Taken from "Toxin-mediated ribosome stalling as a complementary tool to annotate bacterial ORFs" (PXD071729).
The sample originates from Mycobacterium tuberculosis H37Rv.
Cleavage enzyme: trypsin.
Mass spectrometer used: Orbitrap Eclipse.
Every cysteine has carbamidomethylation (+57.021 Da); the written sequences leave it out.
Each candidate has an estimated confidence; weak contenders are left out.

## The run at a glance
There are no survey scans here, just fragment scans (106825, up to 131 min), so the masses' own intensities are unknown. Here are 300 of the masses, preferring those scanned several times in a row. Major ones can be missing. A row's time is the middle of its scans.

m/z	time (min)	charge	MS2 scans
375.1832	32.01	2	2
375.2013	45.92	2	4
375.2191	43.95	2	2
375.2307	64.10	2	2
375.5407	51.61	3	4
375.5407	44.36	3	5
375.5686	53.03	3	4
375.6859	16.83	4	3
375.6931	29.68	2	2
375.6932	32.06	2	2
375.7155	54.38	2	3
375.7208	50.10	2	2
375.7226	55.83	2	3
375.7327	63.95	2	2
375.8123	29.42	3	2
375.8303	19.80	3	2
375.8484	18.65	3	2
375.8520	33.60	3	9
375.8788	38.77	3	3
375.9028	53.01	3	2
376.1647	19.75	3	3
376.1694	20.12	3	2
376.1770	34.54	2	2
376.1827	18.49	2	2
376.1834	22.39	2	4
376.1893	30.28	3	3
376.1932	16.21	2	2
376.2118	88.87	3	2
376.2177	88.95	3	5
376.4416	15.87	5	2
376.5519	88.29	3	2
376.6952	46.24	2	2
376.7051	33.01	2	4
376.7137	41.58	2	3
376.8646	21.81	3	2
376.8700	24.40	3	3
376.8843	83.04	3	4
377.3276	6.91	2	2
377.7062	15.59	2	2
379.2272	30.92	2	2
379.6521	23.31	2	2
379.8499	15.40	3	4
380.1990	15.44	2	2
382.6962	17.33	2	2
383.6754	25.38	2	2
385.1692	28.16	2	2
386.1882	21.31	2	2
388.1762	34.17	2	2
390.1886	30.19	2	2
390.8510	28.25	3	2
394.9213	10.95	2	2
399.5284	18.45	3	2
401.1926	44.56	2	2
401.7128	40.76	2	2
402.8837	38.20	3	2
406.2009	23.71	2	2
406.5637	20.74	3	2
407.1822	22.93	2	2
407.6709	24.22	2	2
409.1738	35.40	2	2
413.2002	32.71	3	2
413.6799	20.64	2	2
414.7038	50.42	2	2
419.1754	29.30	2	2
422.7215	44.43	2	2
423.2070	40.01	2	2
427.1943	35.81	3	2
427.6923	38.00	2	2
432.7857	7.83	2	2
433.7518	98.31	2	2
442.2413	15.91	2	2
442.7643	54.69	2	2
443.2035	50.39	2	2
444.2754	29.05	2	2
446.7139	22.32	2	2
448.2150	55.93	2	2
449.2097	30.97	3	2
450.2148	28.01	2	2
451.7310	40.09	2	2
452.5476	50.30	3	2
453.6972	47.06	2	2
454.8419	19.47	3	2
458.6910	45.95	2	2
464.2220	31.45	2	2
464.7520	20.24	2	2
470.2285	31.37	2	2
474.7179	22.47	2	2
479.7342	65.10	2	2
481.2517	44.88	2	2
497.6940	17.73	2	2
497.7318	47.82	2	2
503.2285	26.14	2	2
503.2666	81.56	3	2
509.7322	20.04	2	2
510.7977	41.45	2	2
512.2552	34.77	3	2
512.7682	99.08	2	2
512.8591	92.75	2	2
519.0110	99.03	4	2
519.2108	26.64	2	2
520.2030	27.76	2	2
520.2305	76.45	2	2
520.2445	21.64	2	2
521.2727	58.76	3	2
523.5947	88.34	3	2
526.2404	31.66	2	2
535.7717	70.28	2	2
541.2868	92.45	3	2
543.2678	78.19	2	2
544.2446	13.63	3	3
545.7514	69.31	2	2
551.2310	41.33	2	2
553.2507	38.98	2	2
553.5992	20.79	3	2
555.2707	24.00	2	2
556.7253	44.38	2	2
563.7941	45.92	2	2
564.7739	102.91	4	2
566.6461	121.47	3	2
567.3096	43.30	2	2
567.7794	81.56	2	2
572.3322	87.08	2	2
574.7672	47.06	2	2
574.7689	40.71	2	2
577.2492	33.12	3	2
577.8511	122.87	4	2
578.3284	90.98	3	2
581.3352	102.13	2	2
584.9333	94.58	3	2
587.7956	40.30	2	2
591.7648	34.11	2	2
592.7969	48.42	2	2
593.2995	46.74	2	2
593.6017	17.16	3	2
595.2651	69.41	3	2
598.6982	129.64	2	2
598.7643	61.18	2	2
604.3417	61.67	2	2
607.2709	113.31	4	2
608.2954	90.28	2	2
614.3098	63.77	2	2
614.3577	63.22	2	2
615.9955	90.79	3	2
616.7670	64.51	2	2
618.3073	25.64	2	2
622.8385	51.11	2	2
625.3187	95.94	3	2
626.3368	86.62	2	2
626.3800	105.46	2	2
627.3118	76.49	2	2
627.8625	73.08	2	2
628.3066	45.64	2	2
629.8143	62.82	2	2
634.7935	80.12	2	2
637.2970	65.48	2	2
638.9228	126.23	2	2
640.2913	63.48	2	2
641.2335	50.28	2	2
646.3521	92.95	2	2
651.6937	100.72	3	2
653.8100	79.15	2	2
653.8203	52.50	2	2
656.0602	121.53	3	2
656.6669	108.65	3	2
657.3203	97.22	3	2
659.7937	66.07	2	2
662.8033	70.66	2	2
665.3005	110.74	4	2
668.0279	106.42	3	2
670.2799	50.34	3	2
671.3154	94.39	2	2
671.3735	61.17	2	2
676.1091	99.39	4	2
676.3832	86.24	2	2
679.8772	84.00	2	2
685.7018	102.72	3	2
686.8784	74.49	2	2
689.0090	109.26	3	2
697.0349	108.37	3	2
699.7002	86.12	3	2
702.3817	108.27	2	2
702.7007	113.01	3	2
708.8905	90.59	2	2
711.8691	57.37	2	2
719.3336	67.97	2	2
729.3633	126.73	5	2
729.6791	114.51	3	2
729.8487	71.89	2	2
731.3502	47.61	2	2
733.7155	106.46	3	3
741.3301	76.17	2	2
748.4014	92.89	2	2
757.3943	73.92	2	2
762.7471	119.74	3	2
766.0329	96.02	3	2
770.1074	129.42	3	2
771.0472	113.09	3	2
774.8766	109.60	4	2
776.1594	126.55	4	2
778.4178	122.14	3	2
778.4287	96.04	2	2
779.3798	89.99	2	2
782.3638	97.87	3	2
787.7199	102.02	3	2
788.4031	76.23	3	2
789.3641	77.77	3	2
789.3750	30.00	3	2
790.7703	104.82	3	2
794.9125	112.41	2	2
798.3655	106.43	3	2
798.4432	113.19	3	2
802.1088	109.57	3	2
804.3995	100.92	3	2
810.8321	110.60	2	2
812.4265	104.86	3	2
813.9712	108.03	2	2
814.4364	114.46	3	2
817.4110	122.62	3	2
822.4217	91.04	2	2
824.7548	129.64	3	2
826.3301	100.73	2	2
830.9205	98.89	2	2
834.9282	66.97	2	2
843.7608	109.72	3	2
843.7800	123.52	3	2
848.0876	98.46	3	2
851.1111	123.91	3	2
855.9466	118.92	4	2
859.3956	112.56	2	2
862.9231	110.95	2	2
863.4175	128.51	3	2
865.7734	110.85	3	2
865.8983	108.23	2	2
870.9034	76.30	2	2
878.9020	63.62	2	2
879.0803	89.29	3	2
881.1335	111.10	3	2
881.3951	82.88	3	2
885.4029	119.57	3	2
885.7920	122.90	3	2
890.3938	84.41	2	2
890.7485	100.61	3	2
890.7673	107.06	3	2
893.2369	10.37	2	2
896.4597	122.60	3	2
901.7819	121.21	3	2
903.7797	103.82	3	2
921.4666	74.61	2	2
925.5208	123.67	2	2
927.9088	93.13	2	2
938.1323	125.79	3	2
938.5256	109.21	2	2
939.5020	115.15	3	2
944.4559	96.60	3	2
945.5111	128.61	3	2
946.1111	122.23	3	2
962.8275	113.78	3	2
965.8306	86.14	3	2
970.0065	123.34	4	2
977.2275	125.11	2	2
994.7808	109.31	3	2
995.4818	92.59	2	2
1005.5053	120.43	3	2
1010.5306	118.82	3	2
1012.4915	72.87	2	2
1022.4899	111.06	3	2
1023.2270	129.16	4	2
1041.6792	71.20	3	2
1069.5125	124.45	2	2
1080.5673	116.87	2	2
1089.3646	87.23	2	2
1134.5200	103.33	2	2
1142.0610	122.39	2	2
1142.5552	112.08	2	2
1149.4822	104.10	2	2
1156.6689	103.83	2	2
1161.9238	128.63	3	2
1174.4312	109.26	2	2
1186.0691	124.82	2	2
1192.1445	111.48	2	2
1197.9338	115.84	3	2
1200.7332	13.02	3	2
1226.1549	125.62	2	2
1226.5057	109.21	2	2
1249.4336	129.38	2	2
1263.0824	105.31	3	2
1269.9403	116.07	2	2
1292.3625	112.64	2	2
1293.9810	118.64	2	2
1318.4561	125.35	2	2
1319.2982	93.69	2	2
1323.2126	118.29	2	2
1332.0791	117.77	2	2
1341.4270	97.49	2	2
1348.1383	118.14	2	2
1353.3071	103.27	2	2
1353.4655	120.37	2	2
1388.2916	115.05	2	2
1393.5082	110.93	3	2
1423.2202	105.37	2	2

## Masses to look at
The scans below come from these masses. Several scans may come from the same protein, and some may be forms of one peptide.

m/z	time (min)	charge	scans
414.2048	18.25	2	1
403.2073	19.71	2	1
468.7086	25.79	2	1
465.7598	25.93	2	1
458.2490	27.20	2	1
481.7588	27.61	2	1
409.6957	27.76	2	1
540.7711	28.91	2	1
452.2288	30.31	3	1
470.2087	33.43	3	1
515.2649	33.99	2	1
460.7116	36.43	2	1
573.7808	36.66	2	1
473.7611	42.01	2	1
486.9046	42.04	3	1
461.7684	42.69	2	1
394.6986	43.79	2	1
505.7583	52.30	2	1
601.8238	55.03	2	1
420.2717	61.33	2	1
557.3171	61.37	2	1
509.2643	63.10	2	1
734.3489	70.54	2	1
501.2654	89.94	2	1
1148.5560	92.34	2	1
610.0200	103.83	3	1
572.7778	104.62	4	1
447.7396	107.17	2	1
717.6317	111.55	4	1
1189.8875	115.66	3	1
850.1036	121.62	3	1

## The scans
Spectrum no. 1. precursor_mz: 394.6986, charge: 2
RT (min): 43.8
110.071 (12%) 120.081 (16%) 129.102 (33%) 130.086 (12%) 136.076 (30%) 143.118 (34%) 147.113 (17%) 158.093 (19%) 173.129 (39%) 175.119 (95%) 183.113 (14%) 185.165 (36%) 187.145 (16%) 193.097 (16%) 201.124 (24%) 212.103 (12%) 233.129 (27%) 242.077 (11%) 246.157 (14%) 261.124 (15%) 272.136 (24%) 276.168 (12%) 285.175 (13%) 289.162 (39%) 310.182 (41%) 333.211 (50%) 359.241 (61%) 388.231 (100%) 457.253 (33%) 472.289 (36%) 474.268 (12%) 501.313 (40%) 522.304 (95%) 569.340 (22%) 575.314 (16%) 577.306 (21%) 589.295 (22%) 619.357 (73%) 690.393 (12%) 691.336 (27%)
Peptide: PDASTAAR
Match confidence: uncertain, 55%
Close rivals: none in contention
From: Uncharacterized protein (ERS027661_03410, A0A655AG64), if the peptide is right
Assigned peaks: 158.093: y1-NH3 | 175.119: y1 | 246.157: y2 | 691.336: y7

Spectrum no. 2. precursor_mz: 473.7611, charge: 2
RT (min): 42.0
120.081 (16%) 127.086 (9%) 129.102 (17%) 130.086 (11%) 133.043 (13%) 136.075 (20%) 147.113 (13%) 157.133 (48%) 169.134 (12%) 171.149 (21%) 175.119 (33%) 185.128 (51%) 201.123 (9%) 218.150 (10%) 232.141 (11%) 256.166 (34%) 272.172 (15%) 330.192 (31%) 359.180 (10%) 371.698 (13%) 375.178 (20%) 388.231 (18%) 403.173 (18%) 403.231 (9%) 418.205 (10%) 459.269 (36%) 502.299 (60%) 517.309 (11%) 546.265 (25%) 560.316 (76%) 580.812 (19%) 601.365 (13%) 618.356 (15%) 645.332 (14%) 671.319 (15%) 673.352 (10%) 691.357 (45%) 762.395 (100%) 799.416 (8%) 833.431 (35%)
Peptide: LAAMTAAAAR
Match confidence: secure, 99%
Close rivals: none in contention
From: UDP-N-acetylglucosamine--N-acetylmuramyl-(pentapeptide) pyrophosphoryl-undecaprenol N-acetylglucosamine transferase (murG, P9WJK9)
Assigned peaks: 157.133: a2 | 175.119: y1 | 185.128: b2 | 256.166: b3 | 388.231: y4 | 459.269: y5 | 560.316: y6 | 673.352: y7-H2O | 691.357: y7 | 762.395: y8 | 833.431: y9

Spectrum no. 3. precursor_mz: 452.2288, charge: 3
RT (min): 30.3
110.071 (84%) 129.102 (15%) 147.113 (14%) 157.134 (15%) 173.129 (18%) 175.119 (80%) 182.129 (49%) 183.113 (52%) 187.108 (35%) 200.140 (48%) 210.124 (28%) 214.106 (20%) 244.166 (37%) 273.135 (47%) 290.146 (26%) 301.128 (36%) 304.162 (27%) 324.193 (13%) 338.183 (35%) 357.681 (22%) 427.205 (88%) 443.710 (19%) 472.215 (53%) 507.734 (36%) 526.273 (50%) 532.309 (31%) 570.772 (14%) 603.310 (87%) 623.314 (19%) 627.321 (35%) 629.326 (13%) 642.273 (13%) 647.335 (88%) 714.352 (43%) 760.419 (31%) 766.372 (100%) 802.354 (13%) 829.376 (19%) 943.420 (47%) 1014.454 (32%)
Peptide: QVIAGGDSTVHDR
Match confidence: secure, 99%
Close rivals: none in contention
From: Conserved protein (Rv1513, P71792)
Assigned peaks: 110.071: imm H | 175.119: y1 | 200.140: a2 | 210.124: b2-H2O | 214.106: y3²⁺ | 290.146: y2 | 324.193: b3-NH3 | 338.183: internal TVH | 357.681: y6²⁺ | 427.205: y3 | 472.215: y9²⁺ | 507.734: y10²⁺ | 526.273: y4 | 623.314: b7-H2O | 627.321: y5 | 714.352: y6 | 829.376: y7 | 943.420: y9 | 1014.454: y10

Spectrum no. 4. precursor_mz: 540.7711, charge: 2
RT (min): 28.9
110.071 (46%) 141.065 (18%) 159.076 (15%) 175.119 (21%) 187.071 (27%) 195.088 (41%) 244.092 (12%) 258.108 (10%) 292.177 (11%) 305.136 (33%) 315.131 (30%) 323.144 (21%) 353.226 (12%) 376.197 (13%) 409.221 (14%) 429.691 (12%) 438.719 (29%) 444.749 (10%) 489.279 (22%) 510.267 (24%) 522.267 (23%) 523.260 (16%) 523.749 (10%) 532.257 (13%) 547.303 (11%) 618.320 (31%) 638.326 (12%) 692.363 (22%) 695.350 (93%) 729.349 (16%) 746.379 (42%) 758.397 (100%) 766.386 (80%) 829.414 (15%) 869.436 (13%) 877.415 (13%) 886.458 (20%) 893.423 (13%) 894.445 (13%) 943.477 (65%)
Peptide: HGQPNPQFR
Match confidence: secure, 98%
Close rivals: none in contention
From: Possible membrane protein (Rv3675, I6YCQ7)
Assigned peaks: 110.071: imm H | 175.119: y1 | 195.088: b2 | 305.136: b3-H2O | 323.144: b3 | 532.257: parent-NH3²⁺ | 547.303: y4 | 758.397: y6 | 869.436: y7-NH3 | 886.458: y7 | 943.477: y8
Another precursor seems to contribute: ADQAGQTSFR (2+), giving 187.071: b2 | 315.131: b3 | 409.221: y3 | 510.267: y4 | 638.326: y5 | 695.350: y6 | 766.386: y7 | 894.445: y8

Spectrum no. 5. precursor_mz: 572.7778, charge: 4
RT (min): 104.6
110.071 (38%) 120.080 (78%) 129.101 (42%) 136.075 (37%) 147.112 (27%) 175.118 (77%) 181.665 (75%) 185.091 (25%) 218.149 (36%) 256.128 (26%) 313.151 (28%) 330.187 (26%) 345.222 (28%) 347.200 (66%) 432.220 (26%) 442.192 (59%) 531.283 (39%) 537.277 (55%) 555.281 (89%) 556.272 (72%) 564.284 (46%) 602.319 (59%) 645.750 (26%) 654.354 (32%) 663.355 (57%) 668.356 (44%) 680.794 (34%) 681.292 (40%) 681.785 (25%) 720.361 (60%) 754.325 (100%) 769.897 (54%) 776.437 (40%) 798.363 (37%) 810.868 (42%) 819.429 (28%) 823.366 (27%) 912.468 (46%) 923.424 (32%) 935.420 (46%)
Peptide: LPSGAELLFCQHHANEHEAK
Match confidence: probable, 90%
Close rivals: none in contention
From: DUF7455 domain-containing protein (CAB90_03040, A0A2I7WAC2)
Assigned peaks: 110.071: imm H | 120.080: imm F | 129.101: y1-H2O | 147.112: y1 | 218.149: y2 | 313.151: internal PSGA | 442.192: internal PSGAE | 537.277: b6-H2O | 555.281: b6 | 668.356: b7 | 680.794: y11²⁺ | 681.292: y11²⁺ isotope | 754.325: y12²⁺ | 798.363: y7 | 810.868: y13²⁺ | 923.424: y15-NH3²⁺ | 935.420: y8
Another precursor seems to contribute: VPSAIWVVDTNKEHIAVGEAR (4+), giving 175.118: y1 | 432.220: y4 | 531.283: y5 | 602.319: y6 | 654.354: b6

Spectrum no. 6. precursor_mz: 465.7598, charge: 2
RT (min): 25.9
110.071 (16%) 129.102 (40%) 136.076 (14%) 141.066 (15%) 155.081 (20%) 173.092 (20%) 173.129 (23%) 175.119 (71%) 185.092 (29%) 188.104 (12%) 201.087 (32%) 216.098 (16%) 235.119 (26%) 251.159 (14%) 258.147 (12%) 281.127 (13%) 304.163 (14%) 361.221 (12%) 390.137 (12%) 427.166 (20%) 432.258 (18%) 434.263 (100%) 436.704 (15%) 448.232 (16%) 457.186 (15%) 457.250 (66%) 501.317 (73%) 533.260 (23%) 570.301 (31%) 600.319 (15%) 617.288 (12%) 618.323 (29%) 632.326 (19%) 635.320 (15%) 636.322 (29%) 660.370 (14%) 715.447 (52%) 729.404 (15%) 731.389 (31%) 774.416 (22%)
Peptide: RNGIEVSR
Match confidence: secure, 98%
Close rivals: none in contention
From: Conserved protein (Rv1513, P71792)
Assigned peaks: 175.119: y1 | 361.221: y3 | 457.250: parent-NH3²⁺ | 570.301: b5 | 660.370: y6 | 774.416: y7

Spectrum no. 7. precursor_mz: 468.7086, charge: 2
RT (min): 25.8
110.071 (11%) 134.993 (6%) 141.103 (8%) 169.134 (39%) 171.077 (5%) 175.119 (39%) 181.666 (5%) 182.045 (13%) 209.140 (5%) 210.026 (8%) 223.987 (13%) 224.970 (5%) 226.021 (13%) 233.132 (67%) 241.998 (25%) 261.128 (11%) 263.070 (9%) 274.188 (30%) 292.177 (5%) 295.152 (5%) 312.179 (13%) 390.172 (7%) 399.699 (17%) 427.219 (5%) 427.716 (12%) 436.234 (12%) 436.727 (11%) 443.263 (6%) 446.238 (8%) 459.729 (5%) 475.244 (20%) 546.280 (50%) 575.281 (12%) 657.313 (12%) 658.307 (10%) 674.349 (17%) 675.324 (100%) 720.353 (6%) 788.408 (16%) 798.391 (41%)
Peptide: DM[Oxidation]VEGDVR
Match confidence: secure, 99%
Close rivals: none in contention
From: Phenylalanine--tRNA ligase alpha subunit (pheS, P9WFU3)
Assigned peaks: 175.119: y1 | 263.070: b2 | 274.188: y2 | 446.238: y4 | 575.281: y5 | 674.349: y6
Another precursor seems to contribute: M[Oxidation]IEAYHR (2+), giving 261.128: b2 | 312.179: y2 | 390.172: b3 | 475.244: y3 | 546.280: y4 | 675.324: y5 | 788.408: y6

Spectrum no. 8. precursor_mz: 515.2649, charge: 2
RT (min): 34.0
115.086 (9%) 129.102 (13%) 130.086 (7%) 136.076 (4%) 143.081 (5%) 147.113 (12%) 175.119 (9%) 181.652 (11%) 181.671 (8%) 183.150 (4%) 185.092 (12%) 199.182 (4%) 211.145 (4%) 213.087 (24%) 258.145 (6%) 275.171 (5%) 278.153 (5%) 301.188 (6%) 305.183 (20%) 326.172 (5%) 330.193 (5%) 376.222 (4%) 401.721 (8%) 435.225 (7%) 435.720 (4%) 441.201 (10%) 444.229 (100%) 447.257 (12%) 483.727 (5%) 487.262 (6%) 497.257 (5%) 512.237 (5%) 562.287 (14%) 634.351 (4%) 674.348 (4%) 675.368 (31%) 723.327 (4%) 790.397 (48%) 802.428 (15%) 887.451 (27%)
Peptide: AAPDLDATQK
Match confidence: secure, 99%
Close rivals: none in contention
From: ESX-1 secretion-associated protein EspI (espI, P9WJC5)
Assigned peaks: 115.086: a2 | 129.102: y1-H2O | 130.086: y1-NH3 | 143.081: b2 | 147.113: y1 | 185.092: internal PD-CO | 213.087: internal PD | 258.145: y2-NH3 | 275.171: y2 | 326.172: internal PDL | 376.222: y3 | 435.225: y8-H2O²⁺ | 435.720: y8-NH3²⁺ | 441.201: internal PDLD | 444.229: y8²⁺ | 447.257: y4 | 512.237: internal PDLDA | 562.287: y5 | 675.368: y6 | 790.397: y7 | 887.451: y8

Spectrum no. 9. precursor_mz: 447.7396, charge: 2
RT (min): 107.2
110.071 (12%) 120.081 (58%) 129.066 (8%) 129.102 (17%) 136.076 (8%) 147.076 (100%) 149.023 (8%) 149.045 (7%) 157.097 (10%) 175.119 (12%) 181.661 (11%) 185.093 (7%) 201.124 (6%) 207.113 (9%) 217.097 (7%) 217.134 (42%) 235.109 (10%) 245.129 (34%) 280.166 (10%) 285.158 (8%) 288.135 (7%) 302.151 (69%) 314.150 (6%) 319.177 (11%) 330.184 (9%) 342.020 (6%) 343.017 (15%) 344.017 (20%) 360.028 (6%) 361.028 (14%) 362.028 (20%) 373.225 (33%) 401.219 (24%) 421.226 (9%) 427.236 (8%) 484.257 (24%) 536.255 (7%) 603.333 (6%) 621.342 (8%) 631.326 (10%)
Peptide: FSLPFGVGA
Match confidence: probable, 90%
Close rivals: none in contention
From: Phenylalanine--tRNA ligase alpha subunit (pheS, P9WFU3)
Assigned peaks: 120.081: imm F | 129.066: y2-H2O | 147.076: y2 | 207.113: a2 | 217.097: b2-H2O | 235.109: b2 | 285.158: y4-H2O | 302.151: internal PFG | 330.184: b3-H2O | 401.219: internal PFGV | 427.236: b4-H2O | 631.326: b6-H2O

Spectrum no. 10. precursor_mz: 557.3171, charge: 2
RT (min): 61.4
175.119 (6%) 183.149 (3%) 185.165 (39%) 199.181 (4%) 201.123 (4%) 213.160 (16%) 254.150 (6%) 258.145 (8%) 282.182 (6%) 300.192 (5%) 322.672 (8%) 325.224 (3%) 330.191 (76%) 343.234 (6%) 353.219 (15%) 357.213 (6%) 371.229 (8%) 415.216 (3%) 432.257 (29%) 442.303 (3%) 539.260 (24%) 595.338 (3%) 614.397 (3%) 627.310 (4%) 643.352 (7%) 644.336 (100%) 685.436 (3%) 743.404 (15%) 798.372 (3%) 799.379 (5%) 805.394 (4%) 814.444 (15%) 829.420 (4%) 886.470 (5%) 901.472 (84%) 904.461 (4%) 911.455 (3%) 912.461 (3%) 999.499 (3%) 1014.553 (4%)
Peptide: VLSAVPDSGLR
Match confidence: secure, 99%
Close rivals: none in contention
From: UDP-N-acetylglucosamine--N-acetylmuramyl-(pentapeptide) pyrophosphoryl-undecaprenol N-acetylglucosamine transferase (murG, P9WJK9)
Assigned peaks: 175.119: y1 | 185.165: a2 | 201.123: internal LS | 213.160: b2 | 258.145: internal SAV | 282.182: b3-H2O | 300.192: b3 | 322.672: y6²⁺ | 343.234: a4 | 353.219: b4-H2O | 371.229: b4 | 432.257: y4 | 627.310: y6-NH3 | 644.336: y6 | 743.404: y7 | 814.444: y8 | 901.472: y9 | 1014.553: y10

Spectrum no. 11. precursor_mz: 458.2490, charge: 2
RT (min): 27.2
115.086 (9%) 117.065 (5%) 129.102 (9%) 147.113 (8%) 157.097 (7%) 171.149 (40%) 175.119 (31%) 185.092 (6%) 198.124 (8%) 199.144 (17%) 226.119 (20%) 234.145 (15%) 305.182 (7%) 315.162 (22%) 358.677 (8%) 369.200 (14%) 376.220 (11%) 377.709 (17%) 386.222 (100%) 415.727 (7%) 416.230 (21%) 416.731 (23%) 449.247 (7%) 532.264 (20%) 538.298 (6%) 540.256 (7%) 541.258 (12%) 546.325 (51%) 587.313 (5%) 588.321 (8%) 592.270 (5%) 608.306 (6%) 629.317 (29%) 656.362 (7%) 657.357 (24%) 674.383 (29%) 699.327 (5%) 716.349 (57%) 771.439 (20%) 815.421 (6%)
Peptide: GSPQGLAASK
Match confidence: secure, 99%
Close rivals: none in contention
From: Probable enoyl-CoA hydratase EchA7 (Enoyl hydrase) (Unsaturated acyl-CoA hydratase) (Crotonase) (echA7, P71540)
Assigned peaks: 117.065: a2 | 129.102: y1-H2O | 147.113: y1 | 157.097: internal SP-CO | 185.092: internal SP | 198.124: internal PQ-CO | 226.119: internal PQ | 234.145: y2 | 305.182: y3 | 376.220: y4 | 377.709: y8-NH3²⁺ | 386.222: y8²⁺ | 449.247: parent-H2O²⁺ | 538.298: internal PQGLAA | 546.325: y6 | 657.357: y7-NH3 | 674.383: y7 | 771.439: y8
Another precursor seems to contribute: VVSPYGHR (2+), giving 175.119: y1 | 199.144: b2 | 369.200: y3 | 532.264: y4 | 629.317: y5 | 716.349: y6 | 815.421: y7

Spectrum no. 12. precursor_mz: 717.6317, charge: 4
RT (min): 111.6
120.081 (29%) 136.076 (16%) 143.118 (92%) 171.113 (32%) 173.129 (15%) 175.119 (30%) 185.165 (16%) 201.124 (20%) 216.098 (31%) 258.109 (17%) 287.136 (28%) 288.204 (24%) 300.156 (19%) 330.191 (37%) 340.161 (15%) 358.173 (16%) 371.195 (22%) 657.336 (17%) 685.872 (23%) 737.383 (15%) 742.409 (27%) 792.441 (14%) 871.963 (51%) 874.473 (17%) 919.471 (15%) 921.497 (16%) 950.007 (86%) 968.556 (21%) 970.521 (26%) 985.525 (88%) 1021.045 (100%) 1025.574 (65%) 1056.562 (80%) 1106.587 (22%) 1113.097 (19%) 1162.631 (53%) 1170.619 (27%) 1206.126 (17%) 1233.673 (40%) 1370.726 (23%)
Peptide: AVSGAAADLAAAGVCVLHAHGPQNVLELR
Match confidence: secure, 99%
Close rivals: none in contention
From: UDP-N-acetylglucosamine--N-acetylmuramyl-(pentapeptide) pyrophosphoryl-undecaprenol N-acetylglucosamine transferase (murG, P9WJK9)
Assigned peaks: 143.118: a2 | 171.113: b2 | 175.119: y1 | 216.098: internal SGA | 258.109: internal AAD | 287.136: internal SGAA | 288.204: y2 | 300.156: internal ADL | 340.161: internal PQN | 371.195: internal AADL | 685.872: y12²⁺ | 742.409: y13²⁺ | 871.963: y15²⁺ | 921.497: y16²⁺ | 950.007: y17²⁺ | 968.556: y8 | 985.525: y18²⁺ | 1021.045: y19²⁺ | 1025.574: y9 | 1056.562: y20²⁺ | 1113.097: y21²⁺ | 1162.631: y10 | 1170.619: y22²⁺ | 1233.673: y11 | 1370.726: y12

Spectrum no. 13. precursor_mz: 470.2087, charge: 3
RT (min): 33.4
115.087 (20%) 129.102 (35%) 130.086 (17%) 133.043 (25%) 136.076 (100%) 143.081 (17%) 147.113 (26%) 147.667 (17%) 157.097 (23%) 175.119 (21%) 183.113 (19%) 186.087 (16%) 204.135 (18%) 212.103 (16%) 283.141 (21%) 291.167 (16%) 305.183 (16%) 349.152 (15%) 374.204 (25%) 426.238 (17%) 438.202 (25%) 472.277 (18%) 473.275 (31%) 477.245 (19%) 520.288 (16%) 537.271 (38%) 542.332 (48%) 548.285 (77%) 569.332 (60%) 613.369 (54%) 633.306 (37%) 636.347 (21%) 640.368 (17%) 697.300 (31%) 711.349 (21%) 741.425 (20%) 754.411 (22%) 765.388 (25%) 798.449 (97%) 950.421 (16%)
Peptide: LNCASCHNFTGK
Match confidence: probable, 90%
Close rivals: none in contention
From: Cytochrome bc1 complex cytochrome c subunit (qcrC, P9WP35)
Assigned peaks: 129.102: y1-H2O | 130.086: y1-NH3 | 133.043: imm C(cam) | 147.113: y1 | 204.135: y2 | 305.183: y3 | 548.285: y5-H2O | 950.421: y8
Another precursor seems to contribute: KAYGGAYCVM[Oxidation]GSK (3+), giving 291.167: y3 | 438.202: y4 | 477.245: b5 | 537.271: y5 | 697.300: y6 | 711.349: b7

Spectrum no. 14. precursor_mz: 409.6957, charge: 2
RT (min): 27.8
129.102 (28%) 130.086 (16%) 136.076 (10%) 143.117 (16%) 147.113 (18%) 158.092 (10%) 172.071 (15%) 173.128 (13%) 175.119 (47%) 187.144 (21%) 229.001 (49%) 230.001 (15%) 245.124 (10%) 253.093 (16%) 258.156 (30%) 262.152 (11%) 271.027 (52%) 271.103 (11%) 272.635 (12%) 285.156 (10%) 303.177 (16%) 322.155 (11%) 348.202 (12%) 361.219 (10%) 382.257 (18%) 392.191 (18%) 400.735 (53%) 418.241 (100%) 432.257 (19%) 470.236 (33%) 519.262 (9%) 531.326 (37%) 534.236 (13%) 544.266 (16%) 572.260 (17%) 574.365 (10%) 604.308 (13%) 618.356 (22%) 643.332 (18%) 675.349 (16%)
Peptide: NGIPDM[Oxidation]R
Match confidence: probable, 90%
Close rivals: none in contention
From: Phenylalanine--tRNA ligase alpha subunit (pheS, P9WFU3)
Assigned peaks: 158.092: y1-NH3 | 172.071: b2 | 175.119: y1 | 258.156: y2-CH4SO | 285.156: b3 | 322.155: y2 | 470.236: y4-CH4SO | 534.236: y4
Another precursor seems to contribute: GGSSIGVSR (2+), giving 262.152: y2 | 361.219: y3 | 418.241: y4 | 531.326: y5 | 618.356: y6

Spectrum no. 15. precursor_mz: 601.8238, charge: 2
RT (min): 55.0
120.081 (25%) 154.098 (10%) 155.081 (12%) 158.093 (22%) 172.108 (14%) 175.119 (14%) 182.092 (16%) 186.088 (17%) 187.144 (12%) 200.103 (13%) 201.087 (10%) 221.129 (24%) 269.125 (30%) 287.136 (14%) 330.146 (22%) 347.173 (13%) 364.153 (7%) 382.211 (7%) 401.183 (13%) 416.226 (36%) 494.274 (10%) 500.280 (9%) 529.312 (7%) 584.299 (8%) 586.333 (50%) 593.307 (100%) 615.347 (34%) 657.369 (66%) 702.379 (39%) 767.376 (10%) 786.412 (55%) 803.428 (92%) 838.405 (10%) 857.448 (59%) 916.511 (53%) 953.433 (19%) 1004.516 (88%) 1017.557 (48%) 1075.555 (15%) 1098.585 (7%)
Peptide: NATLTSPELTR
Match confidence: secure, 99%
Close rivals: none in contention
From: DUF7455 domain-containing protein (CAB90_03040, A0A2I7WAC2)
Assigned peaks: 158.093: a2 | 175.119: y1 | 186.088: b2 | 269.125: b3-H2O | 287.136: b3 | 382.211: b4-H2O | 500.280: y4-H2O | 593.307: parent-NH3²⁺ | 615.347: y5 | 702.379: y6 | 803.428: y7 | 916.511: y8 | 1017.557: y9
Another precursor seems to contribute: QAFAEAGIGPSR (2+), giving 200.103: b2 | 347.173: b3 | 416.226: y4 | 529.312: y5 | 586.333: y6 | 657.369: y7 | 786.412: y8 | 857.448: y9 | 1004.516: y10 | 1075.555: y11

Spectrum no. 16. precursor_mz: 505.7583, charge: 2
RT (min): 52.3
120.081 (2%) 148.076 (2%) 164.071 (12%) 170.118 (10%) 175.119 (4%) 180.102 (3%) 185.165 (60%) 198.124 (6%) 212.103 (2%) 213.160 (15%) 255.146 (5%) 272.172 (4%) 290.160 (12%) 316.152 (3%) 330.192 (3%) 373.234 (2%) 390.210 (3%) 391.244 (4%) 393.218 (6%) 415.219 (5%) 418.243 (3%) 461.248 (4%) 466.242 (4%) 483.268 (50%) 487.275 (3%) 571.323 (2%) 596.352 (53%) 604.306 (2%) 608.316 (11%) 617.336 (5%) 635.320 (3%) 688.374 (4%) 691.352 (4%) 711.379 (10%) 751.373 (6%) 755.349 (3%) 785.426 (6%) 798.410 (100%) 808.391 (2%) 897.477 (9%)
Peptide: AALM[Oxidation]FAGSAR
Match confidence: probable, 90%
Close rivals: none in contention
From: Uncharacterized protein Rv2558 (Rv2558, P9WLA3)
Assigned peaks: 120.081: imm F | 175.119: y1 | 390.210: y4 | 461.248: y5 | 608.316: y6 | 691.352: y7-CH4SO | 755.349: y7
Another precursor seems to contribute: LVSDIPNPR (2+), giving 213.160: b2 | 272.172: y2 | 415.219: b4 | 483.268: y4 | 596.352: y5 | 711.379: y6 | 798.410: y7 | 897.477: y8

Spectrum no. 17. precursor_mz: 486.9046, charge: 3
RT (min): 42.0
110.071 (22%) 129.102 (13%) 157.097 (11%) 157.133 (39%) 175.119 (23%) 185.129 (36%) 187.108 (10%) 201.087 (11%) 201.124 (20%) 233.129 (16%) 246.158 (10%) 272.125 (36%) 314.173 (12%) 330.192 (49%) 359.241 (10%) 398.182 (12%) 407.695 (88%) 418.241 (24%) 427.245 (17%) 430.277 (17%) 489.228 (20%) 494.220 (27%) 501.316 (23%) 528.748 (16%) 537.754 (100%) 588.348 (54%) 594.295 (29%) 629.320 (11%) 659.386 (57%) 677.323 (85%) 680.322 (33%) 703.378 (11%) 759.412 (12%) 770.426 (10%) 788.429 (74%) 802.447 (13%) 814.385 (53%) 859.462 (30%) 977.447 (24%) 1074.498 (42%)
Peptide: VGDIPYHGSDAATR
Match confidence: secure, 99%
Close rivals: none in contention
From: 1-deoxy-D-xylulose 5-phosphate reductoisomerase (dxr, P9WNS1)
Assigned peaks: 110.071: imm H | 129.102: a2 | 157.097: b2 | 175.119: y1 | 272.125: b3 | 398.182: internal PYH | 407.695: y8²⁺ | 418.241: y4 | 489.228: y9²⁺ | 528.748: y10-H2O²⁺ | 537.754: y10²⁺ | 594.295: y11²⁺ | 677.323: y7 | 680.322: y13²⁺ | 814.385: y8 | 977.447: y9 | 1074.498: y10
Another precursor seems to contribute: LAEASAAIAR (2+), giving 185.129: b2 | 246.158: y2 | 314.173: b3 | 359.241: y3 | 430.277: y4 | 501.316: y5 | 588.348: y6 | 659.386: y7 | 788.429: y8 | 859.462: y9

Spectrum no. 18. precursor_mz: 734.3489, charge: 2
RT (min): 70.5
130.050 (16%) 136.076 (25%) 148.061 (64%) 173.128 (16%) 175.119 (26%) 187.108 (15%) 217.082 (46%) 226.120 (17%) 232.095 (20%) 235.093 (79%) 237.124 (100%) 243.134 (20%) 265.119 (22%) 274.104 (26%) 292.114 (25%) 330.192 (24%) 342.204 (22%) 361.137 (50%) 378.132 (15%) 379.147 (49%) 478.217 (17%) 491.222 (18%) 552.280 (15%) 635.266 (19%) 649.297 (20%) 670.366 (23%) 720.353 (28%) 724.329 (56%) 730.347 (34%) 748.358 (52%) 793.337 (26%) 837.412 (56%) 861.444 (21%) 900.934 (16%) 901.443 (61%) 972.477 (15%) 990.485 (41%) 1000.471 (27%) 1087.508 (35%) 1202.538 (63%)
Peptide: LTEM[Oxidation]SAVLEVSGSE
Match confidence: secure, 99%
Close rivals: none in contention
From: DUF7455 domain-containing protein (CAB90_03040, A0A2I7WAC2)
Assigned peaks: 130.050: y1-H2O | 148.061: y1 | 187.108: internal VS | 217.082: y2-H2O | 232.095: internal SGS | 235.093: y2 | 243.134: internal LE | 274.104: y3-H2O | 292.114: y3 | 342.204: internal VLE | 361.137: y4-H2O | 378.132: internal TEM[Oxidation] | 379.147: y4 | 478.217: y5 | 491.222: b4 | 649.297: b6 | 720.353: y7 | 730.347: b7-H2O | 748.358: b7 | 861.444: b8 | 972.477: b9-H2O | 990.485: b9
Another precursor seems to contribute: TYDSYLGDDYVR (2+), giving 175.119: y1 | 265.119: b2 | 552.280: y4 | 724.329: y6 | 837.412: y7 | 1000.471: y8 | 1087.508: y9 | 1202.538: y10

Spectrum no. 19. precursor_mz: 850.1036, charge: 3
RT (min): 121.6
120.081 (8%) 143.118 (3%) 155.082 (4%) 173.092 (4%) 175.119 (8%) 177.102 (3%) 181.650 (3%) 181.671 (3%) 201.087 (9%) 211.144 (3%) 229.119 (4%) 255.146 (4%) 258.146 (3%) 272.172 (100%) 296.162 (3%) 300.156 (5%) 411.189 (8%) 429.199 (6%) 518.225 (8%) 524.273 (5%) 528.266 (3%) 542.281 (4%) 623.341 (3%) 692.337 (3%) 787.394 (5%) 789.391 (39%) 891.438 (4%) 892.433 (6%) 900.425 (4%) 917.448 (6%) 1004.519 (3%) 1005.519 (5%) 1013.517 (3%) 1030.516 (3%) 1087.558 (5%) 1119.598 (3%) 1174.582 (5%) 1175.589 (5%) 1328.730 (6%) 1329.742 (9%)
Peptide: EALDLVDSLGFTLSGLQPGFTDPR
Match confidence: secure, 99%
Close rivals: none in contention
From: Conserved protein (Rv1513, P71792)
Assigned peaks: 120.081: imm F | 155.082: internal PG | 173.092: a2 | 175.119: y1 | 201.087: b2 | 229.119: internal LD | 255.146: y2-NH3 | 258.146: internal SLG | 272.172: y2 | 296.162: b3-H2O | 300.156: internal ALD | 411.189: b4-H2O | 429.199: b4 | 518.225: internal PGFTD | 524.273: b5-H2O | 542.281: b5 | 623.341: b6-H2O | 692.337: y6 | 789.391: y7 | 900.425: y8-NH3 | 917.448: y8 | 1013.517: b10 | 1087.558: y10 | 1174.582: y11 | 1175.589: y11 isotope

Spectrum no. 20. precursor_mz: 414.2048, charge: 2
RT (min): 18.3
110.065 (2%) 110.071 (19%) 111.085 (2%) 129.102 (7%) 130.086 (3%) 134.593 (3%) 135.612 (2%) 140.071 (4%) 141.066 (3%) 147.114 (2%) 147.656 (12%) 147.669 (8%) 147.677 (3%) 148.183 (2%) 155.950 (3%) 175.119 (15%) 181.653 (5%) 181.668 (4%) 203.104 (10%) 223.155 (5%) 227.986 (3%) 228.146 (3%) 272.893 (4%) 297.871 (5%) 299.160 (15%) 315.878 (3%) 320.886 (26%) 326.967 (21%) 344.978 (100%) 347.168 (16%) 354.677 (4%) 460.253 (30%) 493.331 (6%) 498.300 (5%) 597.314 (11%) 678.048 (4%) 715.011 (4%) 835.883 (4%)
Peptide: TEHLGDR
Match confidence: favoured, 75%
Close rivals: none in contention
From: Phenylalanine--tRNA ligase alpha subunit (pheS, P9WFU3), if the peptide is right
Assigned peaks: 110.071: imm H | 175.119: y1 | 203.104: a2 | 299.160: y5²⁺ | 347.168: y3 | 354.677: y6-H2O²⁺ | 460.253: y4 | 597.314: y5

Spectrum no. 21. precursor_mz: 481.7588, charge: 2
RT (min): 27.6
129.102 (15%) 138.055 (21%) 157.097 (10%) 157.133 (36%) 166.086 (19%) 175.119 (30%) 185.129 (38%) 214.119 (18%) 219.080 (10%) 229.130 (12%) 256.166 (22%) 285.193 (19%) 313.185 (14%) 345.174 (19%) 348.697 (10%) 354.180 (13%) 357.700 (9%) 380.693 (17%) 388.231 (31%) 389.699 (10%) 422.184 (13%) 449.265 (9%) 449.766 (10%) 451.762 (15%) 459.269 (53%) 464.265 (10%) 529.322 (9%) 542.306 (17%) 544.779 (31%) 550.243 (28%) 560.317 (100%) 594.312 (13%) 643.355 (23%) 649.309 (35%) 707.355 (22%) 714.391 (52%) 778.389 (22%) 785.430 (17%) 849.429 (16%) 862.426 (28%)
Relative to scan 2, the neutral mass is about 16.00 Da heavier. Shared peaks include scan 2's b2, b3, y1, y4, y5 and y6. Shifted by that mass: that scan's y7 to 707.355, y8 to 778.389, y9 to 849.429.
Peptide: LAAM[Oxidation]TAAAAR
Match confidence: secure, 99%
Close rivals: none in contention
From: UDP-N-acetylglucosamine--N-acetylmuramyl-(pentapeptide) pyrophosphoryl-undecaprenol N-acetylglucosamine transferase (murG, P9WJK9)
Assigned peaks: 157.133: a2 | 175.119: y1 | 185.129: b2 | 219.080: internal AM[Oxidation] | 229.130: y2-NH3 | 256.166: b3 | 345.174: y7-H2O²⁺ | 354.180: y7²⁺ | 357.700: y8-CH4SO²⁺ | 380.693: y8-H2O²⁺ | 388.231: y4 | 389.699: y8²⁺ | 459.269: y5 | 542.306: y6-H2O | 560.317: y6 | 643.355: y7-CH4SO | 707.355: y7 | 714.391: y8-CH4SO | 778.389: y8 | 785.430: y9-CH4SO | 849.429: y9
Another precursor seems to contribute: VGGVVQSCR (2+), giving 157.097: b2 | 214.119: b3 | 422.184: y3 | 550.243: y4 | 649.309: y5 | 862.426: y8

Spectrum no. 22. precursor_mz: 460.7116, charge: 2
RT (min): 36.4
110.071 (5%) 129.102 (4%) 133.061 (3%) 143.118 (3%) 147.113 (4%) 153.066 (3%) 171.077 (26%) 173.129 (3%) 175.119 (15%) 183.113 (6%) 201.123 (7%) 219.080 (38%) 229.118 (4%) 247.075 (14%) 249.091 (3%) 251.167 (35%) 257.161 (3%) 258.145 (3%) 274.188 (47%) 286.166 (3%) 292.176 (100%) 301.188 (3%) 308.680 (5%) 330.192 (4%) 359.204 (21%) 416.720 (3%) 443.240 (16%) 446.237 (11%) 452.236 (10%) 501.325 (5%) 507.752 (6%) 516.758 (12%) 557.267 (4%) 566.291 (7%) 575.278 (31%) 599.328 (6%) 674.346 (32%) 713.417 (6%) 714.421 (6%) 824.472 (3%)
Compared with scan 7, this peptide measures about 15.99 Da lighter. Recurring here: scan 7's y1, y2, y4, y5 and y6. Shifted by that mass: scan 7's b2 to 247.075.
Peptide: DMVEGDVR
Match confidence: secure, 99%
Close rivals: none in contention
From: Phenylalanine--tRNA ligase alpha subunit (pheS, P9WFU3)
Assigned peaks: 175.119: y1 | 219.080: a2 | 247.075: b2 | 257.161: y2-NH3 | 274.188: y2 | 446.237: y4 | 557.267: y5-H2O | 575.278: y5 | 674.346: y6

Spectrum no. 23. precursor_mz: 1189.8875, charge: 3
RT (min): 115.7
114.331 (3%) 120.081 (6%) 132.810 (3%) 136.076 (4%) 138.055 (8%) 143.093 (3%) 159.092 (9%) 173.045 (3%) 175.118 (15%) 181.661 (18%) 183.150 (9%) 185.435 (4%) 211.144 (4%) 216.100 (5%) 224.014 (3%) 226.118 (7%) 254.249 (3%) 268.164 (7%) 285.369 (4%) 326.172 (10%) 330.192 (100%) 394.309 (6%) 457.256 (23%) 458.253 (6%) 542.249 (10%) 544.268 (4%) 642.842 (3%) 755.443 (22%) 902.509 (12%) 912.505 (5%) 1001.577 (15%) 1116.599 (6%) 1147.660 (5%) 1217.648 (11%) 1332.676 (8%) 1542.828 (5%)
Peptide: VSGAAAACDFHTASSWEFEPLDTDVFPAVELAR selected as M+1
Match confidence: probable, 90%
Close rivals: none in contention
From: 1-deoxy-D-xylulose 5-phosphate reductoisomerase (dxr, P9WNS1)
Assigned peaks: 120.081: imm F | 159.092: imm W | 175.118: y1 | 216.100: internal SGA | 226.118: b3-H2O | 268.164: internal PAV | 326.172: internal PLD | 755.443: y7 | 902.509: y8 | 1001.577: y9 | 1116.599: y10 | 1217.648: y11 | 1332.676: y12 | 1542.828: y14

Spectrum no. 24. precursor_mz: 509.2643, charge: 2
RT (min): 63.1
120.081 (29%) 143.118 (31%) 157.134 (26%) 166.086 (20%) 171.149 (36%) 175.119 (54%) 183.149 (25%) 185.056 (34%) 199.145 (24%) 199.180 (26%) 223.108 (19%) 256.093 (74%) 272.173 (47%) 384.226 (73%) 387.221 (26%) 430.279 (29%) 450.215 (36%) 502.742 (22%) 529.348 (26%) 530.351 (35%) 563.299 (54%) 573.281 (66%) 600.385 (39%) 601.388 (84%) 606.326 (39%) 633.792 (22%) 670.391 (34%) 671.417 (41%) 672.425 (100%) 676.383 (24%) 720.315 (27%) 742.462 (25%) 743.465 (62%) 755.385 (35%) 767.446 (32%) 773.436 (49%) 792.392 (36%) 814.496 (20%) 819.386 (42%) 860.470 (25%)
Peptide: VVVM[Oxidation]PWDR
Match confidence: secure, 99%
Close rivals: none in contention
From: ESX-1 secretion-associated protein EspI (espI, P9WJC5)
Assigned peaks: 171.149: a2 | 175.119: y1 | 199.145: b2 | 573.281: y4 | 720.315: y5 | 755.385: y6-CH4SO | 819.386: y6

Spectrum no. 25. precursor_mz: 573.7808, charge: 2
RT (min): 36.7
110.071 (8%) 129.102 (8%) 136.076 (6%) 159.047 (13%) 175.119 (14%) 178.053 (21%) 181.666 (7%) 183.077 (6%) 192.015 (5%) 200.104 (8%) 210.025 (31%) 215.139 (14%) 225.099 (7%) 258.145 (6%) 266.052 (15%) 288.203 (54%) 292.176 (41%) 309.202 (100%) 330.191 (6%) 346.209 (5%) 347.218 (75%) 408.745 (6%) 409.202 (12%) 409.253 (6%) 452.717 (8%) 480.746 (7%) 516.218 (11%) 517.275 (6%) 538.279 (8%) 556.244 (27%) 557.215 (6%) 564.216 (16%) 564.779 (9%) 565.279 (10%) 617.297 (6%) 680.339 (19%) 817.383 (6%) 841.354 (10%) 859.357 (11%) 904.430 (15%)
Peptide: ELSHYNDIR
Match confidence: secure, 99%
Close rivals: none in contention
From: ESX-1 secretion-associated protein EspI (espI, P9WJC5)
Assigned peaks: 110.071: imm H | 136.076: imm Y | 175.119: y1 | 215.139: a2 | 288.203: y2 | 409.202: y6²⁺ | 452.717: y7²⁺ | 517.275: y4 | 564.779: parent-H2O²⁺ | 565.279: parent-H2O²⁺ isotope | 680.339: y5 | 841.354: b7-H2O | 859.357: b7 | 904.430: y7

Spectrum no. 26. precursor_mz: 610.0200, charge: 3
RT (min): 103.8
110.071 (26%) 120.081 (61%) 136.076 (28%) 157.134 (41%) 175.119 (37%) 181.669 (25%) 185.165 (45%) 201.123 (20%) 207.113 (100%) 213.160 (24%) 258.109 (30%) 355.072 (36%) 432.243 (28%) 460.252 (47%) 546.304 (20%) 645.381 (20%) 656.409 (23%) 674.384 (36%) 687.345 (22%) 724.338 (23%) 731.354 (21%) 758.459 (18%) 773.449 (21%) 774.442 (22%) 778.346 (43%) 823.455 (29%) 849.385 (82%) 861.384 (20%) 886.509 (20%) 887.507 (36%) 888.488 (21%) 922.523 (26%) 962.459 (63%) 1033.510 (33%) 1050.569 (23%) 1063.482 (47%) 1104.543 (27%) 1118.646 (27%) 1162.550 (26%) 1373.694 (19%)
Peptide: AIVESPLPVVGAINGHVR
Match confidence: uncertain, 60%
Close rivals: none in contention
From: Probable enoyl-CoA hydratase EchA7 (Enoyl hydrase) (Unsaturated acyl-CoA hydratase) (Crotonase) (echA7, P71540), if the peptide is right
Assigned peaks: 110.071: imm H | 157.134: a2 | 175.119: y1 | 823.455: y8 | 922.523: y9 | 1118.646: y11

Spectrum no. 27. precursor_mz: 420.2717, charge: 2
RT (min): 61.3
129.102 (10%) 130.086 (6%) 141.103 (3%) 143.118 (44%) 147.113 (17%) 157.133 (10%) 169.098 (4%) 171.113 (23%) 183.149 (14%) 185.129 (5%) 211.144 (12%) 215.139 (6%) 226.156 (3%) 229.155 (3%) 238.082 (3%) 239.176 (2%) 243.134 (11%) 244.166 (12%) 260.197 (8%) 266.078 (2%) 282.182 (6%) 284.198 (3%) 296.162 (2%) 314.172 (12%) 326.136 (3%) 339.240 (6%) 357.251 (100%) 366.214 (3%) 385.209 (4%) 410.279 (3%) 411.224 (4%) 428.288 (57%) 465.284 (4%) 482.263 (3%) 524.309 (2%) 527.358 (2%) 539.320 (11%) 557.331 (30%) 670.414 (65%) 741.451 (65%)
Peptide: QALAVLPK
Match confidence: probable, 95%
Close rivals: none in contention
From: Phenylalanine--tRNA ligase alpha subunit (pheS, P9WFU3)
Assigned peaks: 129.102: y1-H2O | 130.086: y1-NH3 | 147.113: y1 | 226.156: y2-H2O | 244.166: y2 | 296.162: b3-NH3 | 339.240: y3-H2O | 357.251: y3 | 366.214: b4-H2O | 465.284: b5-H2O | 527.358: y5
Another precursor seems to contribute: VALEAPLK (2+), giving 171.113: b2 | 260.197: y2 | 284.198: b3 | 428.288: y4 | 557.331: y5 | 670.414: y6 | 741.451: y7

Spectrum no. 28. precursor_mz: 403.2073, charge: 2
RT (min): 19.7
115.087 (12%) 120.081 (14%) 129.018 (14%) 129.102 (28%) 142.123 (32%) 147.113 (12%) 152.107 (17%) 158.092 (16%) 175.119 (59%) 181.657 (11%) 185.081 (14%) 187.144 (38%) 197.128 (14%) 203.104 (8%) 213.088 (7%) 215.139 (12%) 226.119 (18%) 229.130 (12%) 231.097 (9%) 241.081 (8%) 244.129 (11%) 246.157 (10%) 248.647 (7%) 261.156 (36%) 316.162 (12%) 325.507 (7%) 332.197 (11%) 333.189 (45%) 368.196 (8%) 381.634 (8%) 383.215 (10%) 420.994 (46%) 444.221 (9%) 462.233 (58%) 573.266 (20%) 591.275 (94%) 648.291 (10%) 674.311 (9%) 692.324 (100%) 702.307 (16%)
Peptide: LTEESAR
Match confidence: secure, 99%
Close rivals: none in contention
From: Probable enoyl-CoA hydratase EchA7 (Enoyl hydrase) (Unsaturated acyl-CoA hydratase) (Crotonase) (echA7, P71540)
Assigned peaks: 158.092: y1-NH3 | 175.119: y1 | 187.144: a2 | 197.128: b2-H2O | 203.104: internal TE-CO | 213.088: internal TE-H2O | 215.139: b2 | 229.130: y2-NH3 | 231.097: internal TE | 246.157: y2 | 316.162: y3-NH3 | 333.189: y3 | 444.221: y4-H2O | 462.233: y4 | 573.266: y5-H2O | 591.275: y5 | 674.311: y6-H2O | 692.324: y6

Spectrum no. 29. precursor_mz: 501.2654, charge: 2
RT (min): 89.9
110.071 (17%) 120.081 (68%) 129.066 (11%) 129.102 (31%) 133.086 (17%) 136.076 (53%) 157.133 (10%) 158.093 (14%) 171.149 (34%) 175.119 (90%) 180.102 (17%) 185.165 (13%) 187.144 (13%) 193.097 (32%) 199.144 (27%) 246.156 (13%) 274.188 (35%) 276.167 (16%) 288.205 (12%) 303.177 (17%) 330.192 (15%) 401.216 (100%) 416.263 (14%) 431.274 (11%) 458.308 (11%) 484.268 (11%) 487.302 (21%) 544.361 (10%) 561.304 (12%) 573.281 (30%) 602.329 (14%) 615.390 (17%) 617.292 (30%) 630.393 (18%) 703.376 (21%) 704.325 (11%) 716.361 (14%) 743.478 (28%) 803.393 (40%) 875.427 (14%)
Against scan 24, the neutral mass is about 16.00 Da lighter. Shared peaks include that scan's b2, y1 and y4. Shifted by that mass: that scan's y5 to 704.325, y6 to 803.393.
Peptide: VVVMPWDR
Match confidence: secure, 98%
Close rivals: none in contention
From: ESX-1 secretion-associated protein EspI (espI, P9WJC5)
Assigned peaks: 158.093: y1-NH3 | 171.149: a2 | 175.119: y1 | 199.144: b2 | 573.281: y4 | 704.325: y5 | 803.393: y6

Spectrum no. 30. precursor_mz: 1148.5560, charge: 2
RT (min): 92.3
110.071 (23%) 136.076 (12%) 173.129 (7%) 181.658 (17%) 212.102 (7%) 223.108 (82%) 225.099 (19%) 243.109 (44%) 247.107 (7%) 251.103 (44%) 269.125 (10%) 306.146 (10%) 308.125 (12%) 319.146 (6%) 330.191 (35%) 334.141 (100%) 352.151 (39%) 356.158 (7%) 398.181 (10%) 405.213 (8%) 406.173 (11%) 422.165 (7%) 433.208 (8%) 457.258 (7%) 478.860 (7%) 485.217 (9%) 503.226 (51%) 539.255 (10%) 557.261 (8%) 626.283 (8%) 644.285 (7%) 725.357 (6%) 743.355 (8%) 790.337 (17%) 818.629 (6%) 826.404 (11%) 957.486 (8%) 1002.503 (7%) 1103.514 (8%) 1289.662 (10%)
Peptide: no peptide assigned

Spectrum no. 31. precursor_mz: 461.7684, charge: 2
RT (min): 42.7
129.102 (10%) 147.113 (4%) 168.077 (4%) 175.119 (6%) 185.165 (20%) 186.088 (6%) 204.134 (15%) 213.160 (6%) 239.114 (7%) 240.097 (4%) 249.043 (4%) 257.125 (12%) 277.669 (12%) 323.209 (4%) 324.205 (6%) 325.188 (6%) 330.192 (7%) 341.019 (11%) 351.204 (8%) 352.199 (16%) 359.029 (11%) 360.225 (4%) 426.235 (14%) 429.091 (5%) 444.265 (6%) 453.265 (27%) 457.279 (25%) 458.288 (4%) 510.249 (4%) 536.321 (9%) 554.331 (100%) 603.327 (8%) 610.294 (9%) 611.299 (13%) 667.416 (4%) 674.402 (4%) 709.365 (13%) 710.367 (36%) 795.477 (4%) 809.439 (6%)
Peptide: LVMPIGHR
Match confidence: outside chance, 30%
Close rivals: none in contention
From: Uncharacterized protein (ERS027659_01362, A0A654ZX86), if the peptide is right
Assigned peaks: 175.119: y1 | 185.165: a2 | 213.160: b2 | 536.321: b5-H2O | 554.331: b5 | 710.367: y6 | 809.439: y7

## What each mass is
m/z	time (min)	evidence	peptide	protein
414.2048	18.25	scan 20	TEHLGDR (uncertain)	pheS, if the peptide is right
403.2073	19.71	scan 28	LTEESAR	echA7
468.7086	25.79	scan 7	DM[Oxidation]VEGDVR	pheS
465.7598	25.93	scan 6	RNGIEVSR	Conserved protein (P71792)
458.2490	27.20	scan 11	GSPQGLAASK	echA7
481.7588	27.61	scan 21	LAAM[Oxidation]TAAAAR	murG
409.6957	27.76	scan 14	NGIPDM[Oxidation]R	pheS
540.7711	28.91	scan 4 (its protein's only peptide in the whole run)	HGQPNPQFR	Possible membrane protein (I6YCQ7) (rests on one peptide)
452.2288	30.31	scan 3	QVIAGGDSTVHDR	Conserved protein (P71792)
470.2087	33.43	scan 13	LNCASCHNFTGK	qcrC
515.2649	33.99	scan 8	AAPDLDATQK	espI
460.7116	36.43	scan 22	DMVEGDVR	pheS
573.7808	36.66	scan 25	ELSHYNDIR	espI
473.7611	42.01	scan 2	LAAMTAAAAR	murG
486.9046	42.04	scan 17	VGDIPYHGSDAATR	dxr
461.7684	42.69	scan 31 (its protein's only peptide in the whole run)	LVMPIGHR (only a guess)	Uncharacterized protein (A0A654ZX86), if the peptide is right (rests on one peptide)
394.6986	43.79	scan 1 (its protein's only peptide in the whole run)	PDASTAAR (uncertain)	Uncharacterized protein (A0A655AG64), if the peptide is right (rests on one peptide)
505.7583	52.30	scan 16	AALM[Oxidation]FAGSAR	Rv2558
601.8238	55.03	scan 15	NATLTSPELTR	DUF7455 domain-containing protein (A0A2I7WAC2)
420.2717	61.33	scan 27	QALAVLPK	pheS
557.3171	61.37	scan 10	VLSAVPDSGLR	murG
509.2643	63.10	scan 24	VVVM[Oxidation]PWDR	espI
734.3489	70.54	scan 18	LTEM[Oxidation]SAVLEVSGSE	DUF7455 domain-containing protein (A0A2I7WAC2)
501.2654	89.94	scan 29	VVVMPWDR	espI
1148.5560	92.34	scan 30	unknown	-
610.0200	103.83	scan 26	AIVESPLPVVGAINGHVR (uncertain)	echA7, if the peptide is right
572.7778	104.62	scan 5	LPSGAELLFCQHHANEHEAK	DUF7455 domain-containing protein (A0A2I7WAC2)
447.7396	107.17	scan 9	FSLPFGVGA	pheS
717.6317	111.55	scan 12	AVSGAAADLAAAGVCVLHAHGPQNVLELR	murG
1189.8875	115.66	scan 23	VSGAAAACDFHTASSWEFEPLDTDVFPAVELAR selected as M+1	dxr
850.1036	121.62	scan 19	EALDLVDSLGFTLSGLQPGFTDPR	Conserved protein (P71792)

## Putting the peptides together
- Scans 2, 10, 12 and 21: 3 peptides of UDP-N-acetylglucosamine--N-acetylmuramyl-(pentapeptide) pyrophosphoryl-undecaprenol N-acetylglucosamine transferase (murG, P9WJK9). These scans cover residues 184-194, 247-275 and 374-383 of its 410 residues.
- Scans 3, 6 and 19: 3 peptides of Conserved protein (Rv1513, P71792). These scans cover residues 13-20, 170-182 and 204-227 of its 243 residues.
- Scans 5, 15 and 18: 3 peptides of DUF7455 domain-containing protein (CAB90_03040, A0A2I7WAC2). These scans cover residues 2-12 and 29-62 of its 62 residues.
- Scans 7, 9, 14, 22 and 27: 4 peptides of Phenylalanine--tRNA ligase alpha subunit (pheS, P9WFU3). These scans cover residues 46-53 and 318-341 of its 341 residues. Scan 20 may belong here too.
- Scans 8, 24, 25 and 29: 3 peptides of ESX-1 secretion-associated protein EspI (espI, P9WJC5). These scans cover residues 339-348, 481-489 and 621-628 of its 666 residues.
- Scans 11 and 28: 2 peptides of Probable enoyl-CoA hydratase EchA7 (Enoyl hydrase) (Unsaturated acyl-CoA hydratase) (Crotonase) (echA7, P71540). These scans cover residues 204-213 and 231-237 of its 269 residues. Scan 26 may belong here too.
- Scans 17 and 23: 2 peptides of 1-deoxy-D-xylulose 5-phosphate reductoisomerase (dxr, P9WNS1). These scans cover residues 77-90 and 281-313 of its 413 residues.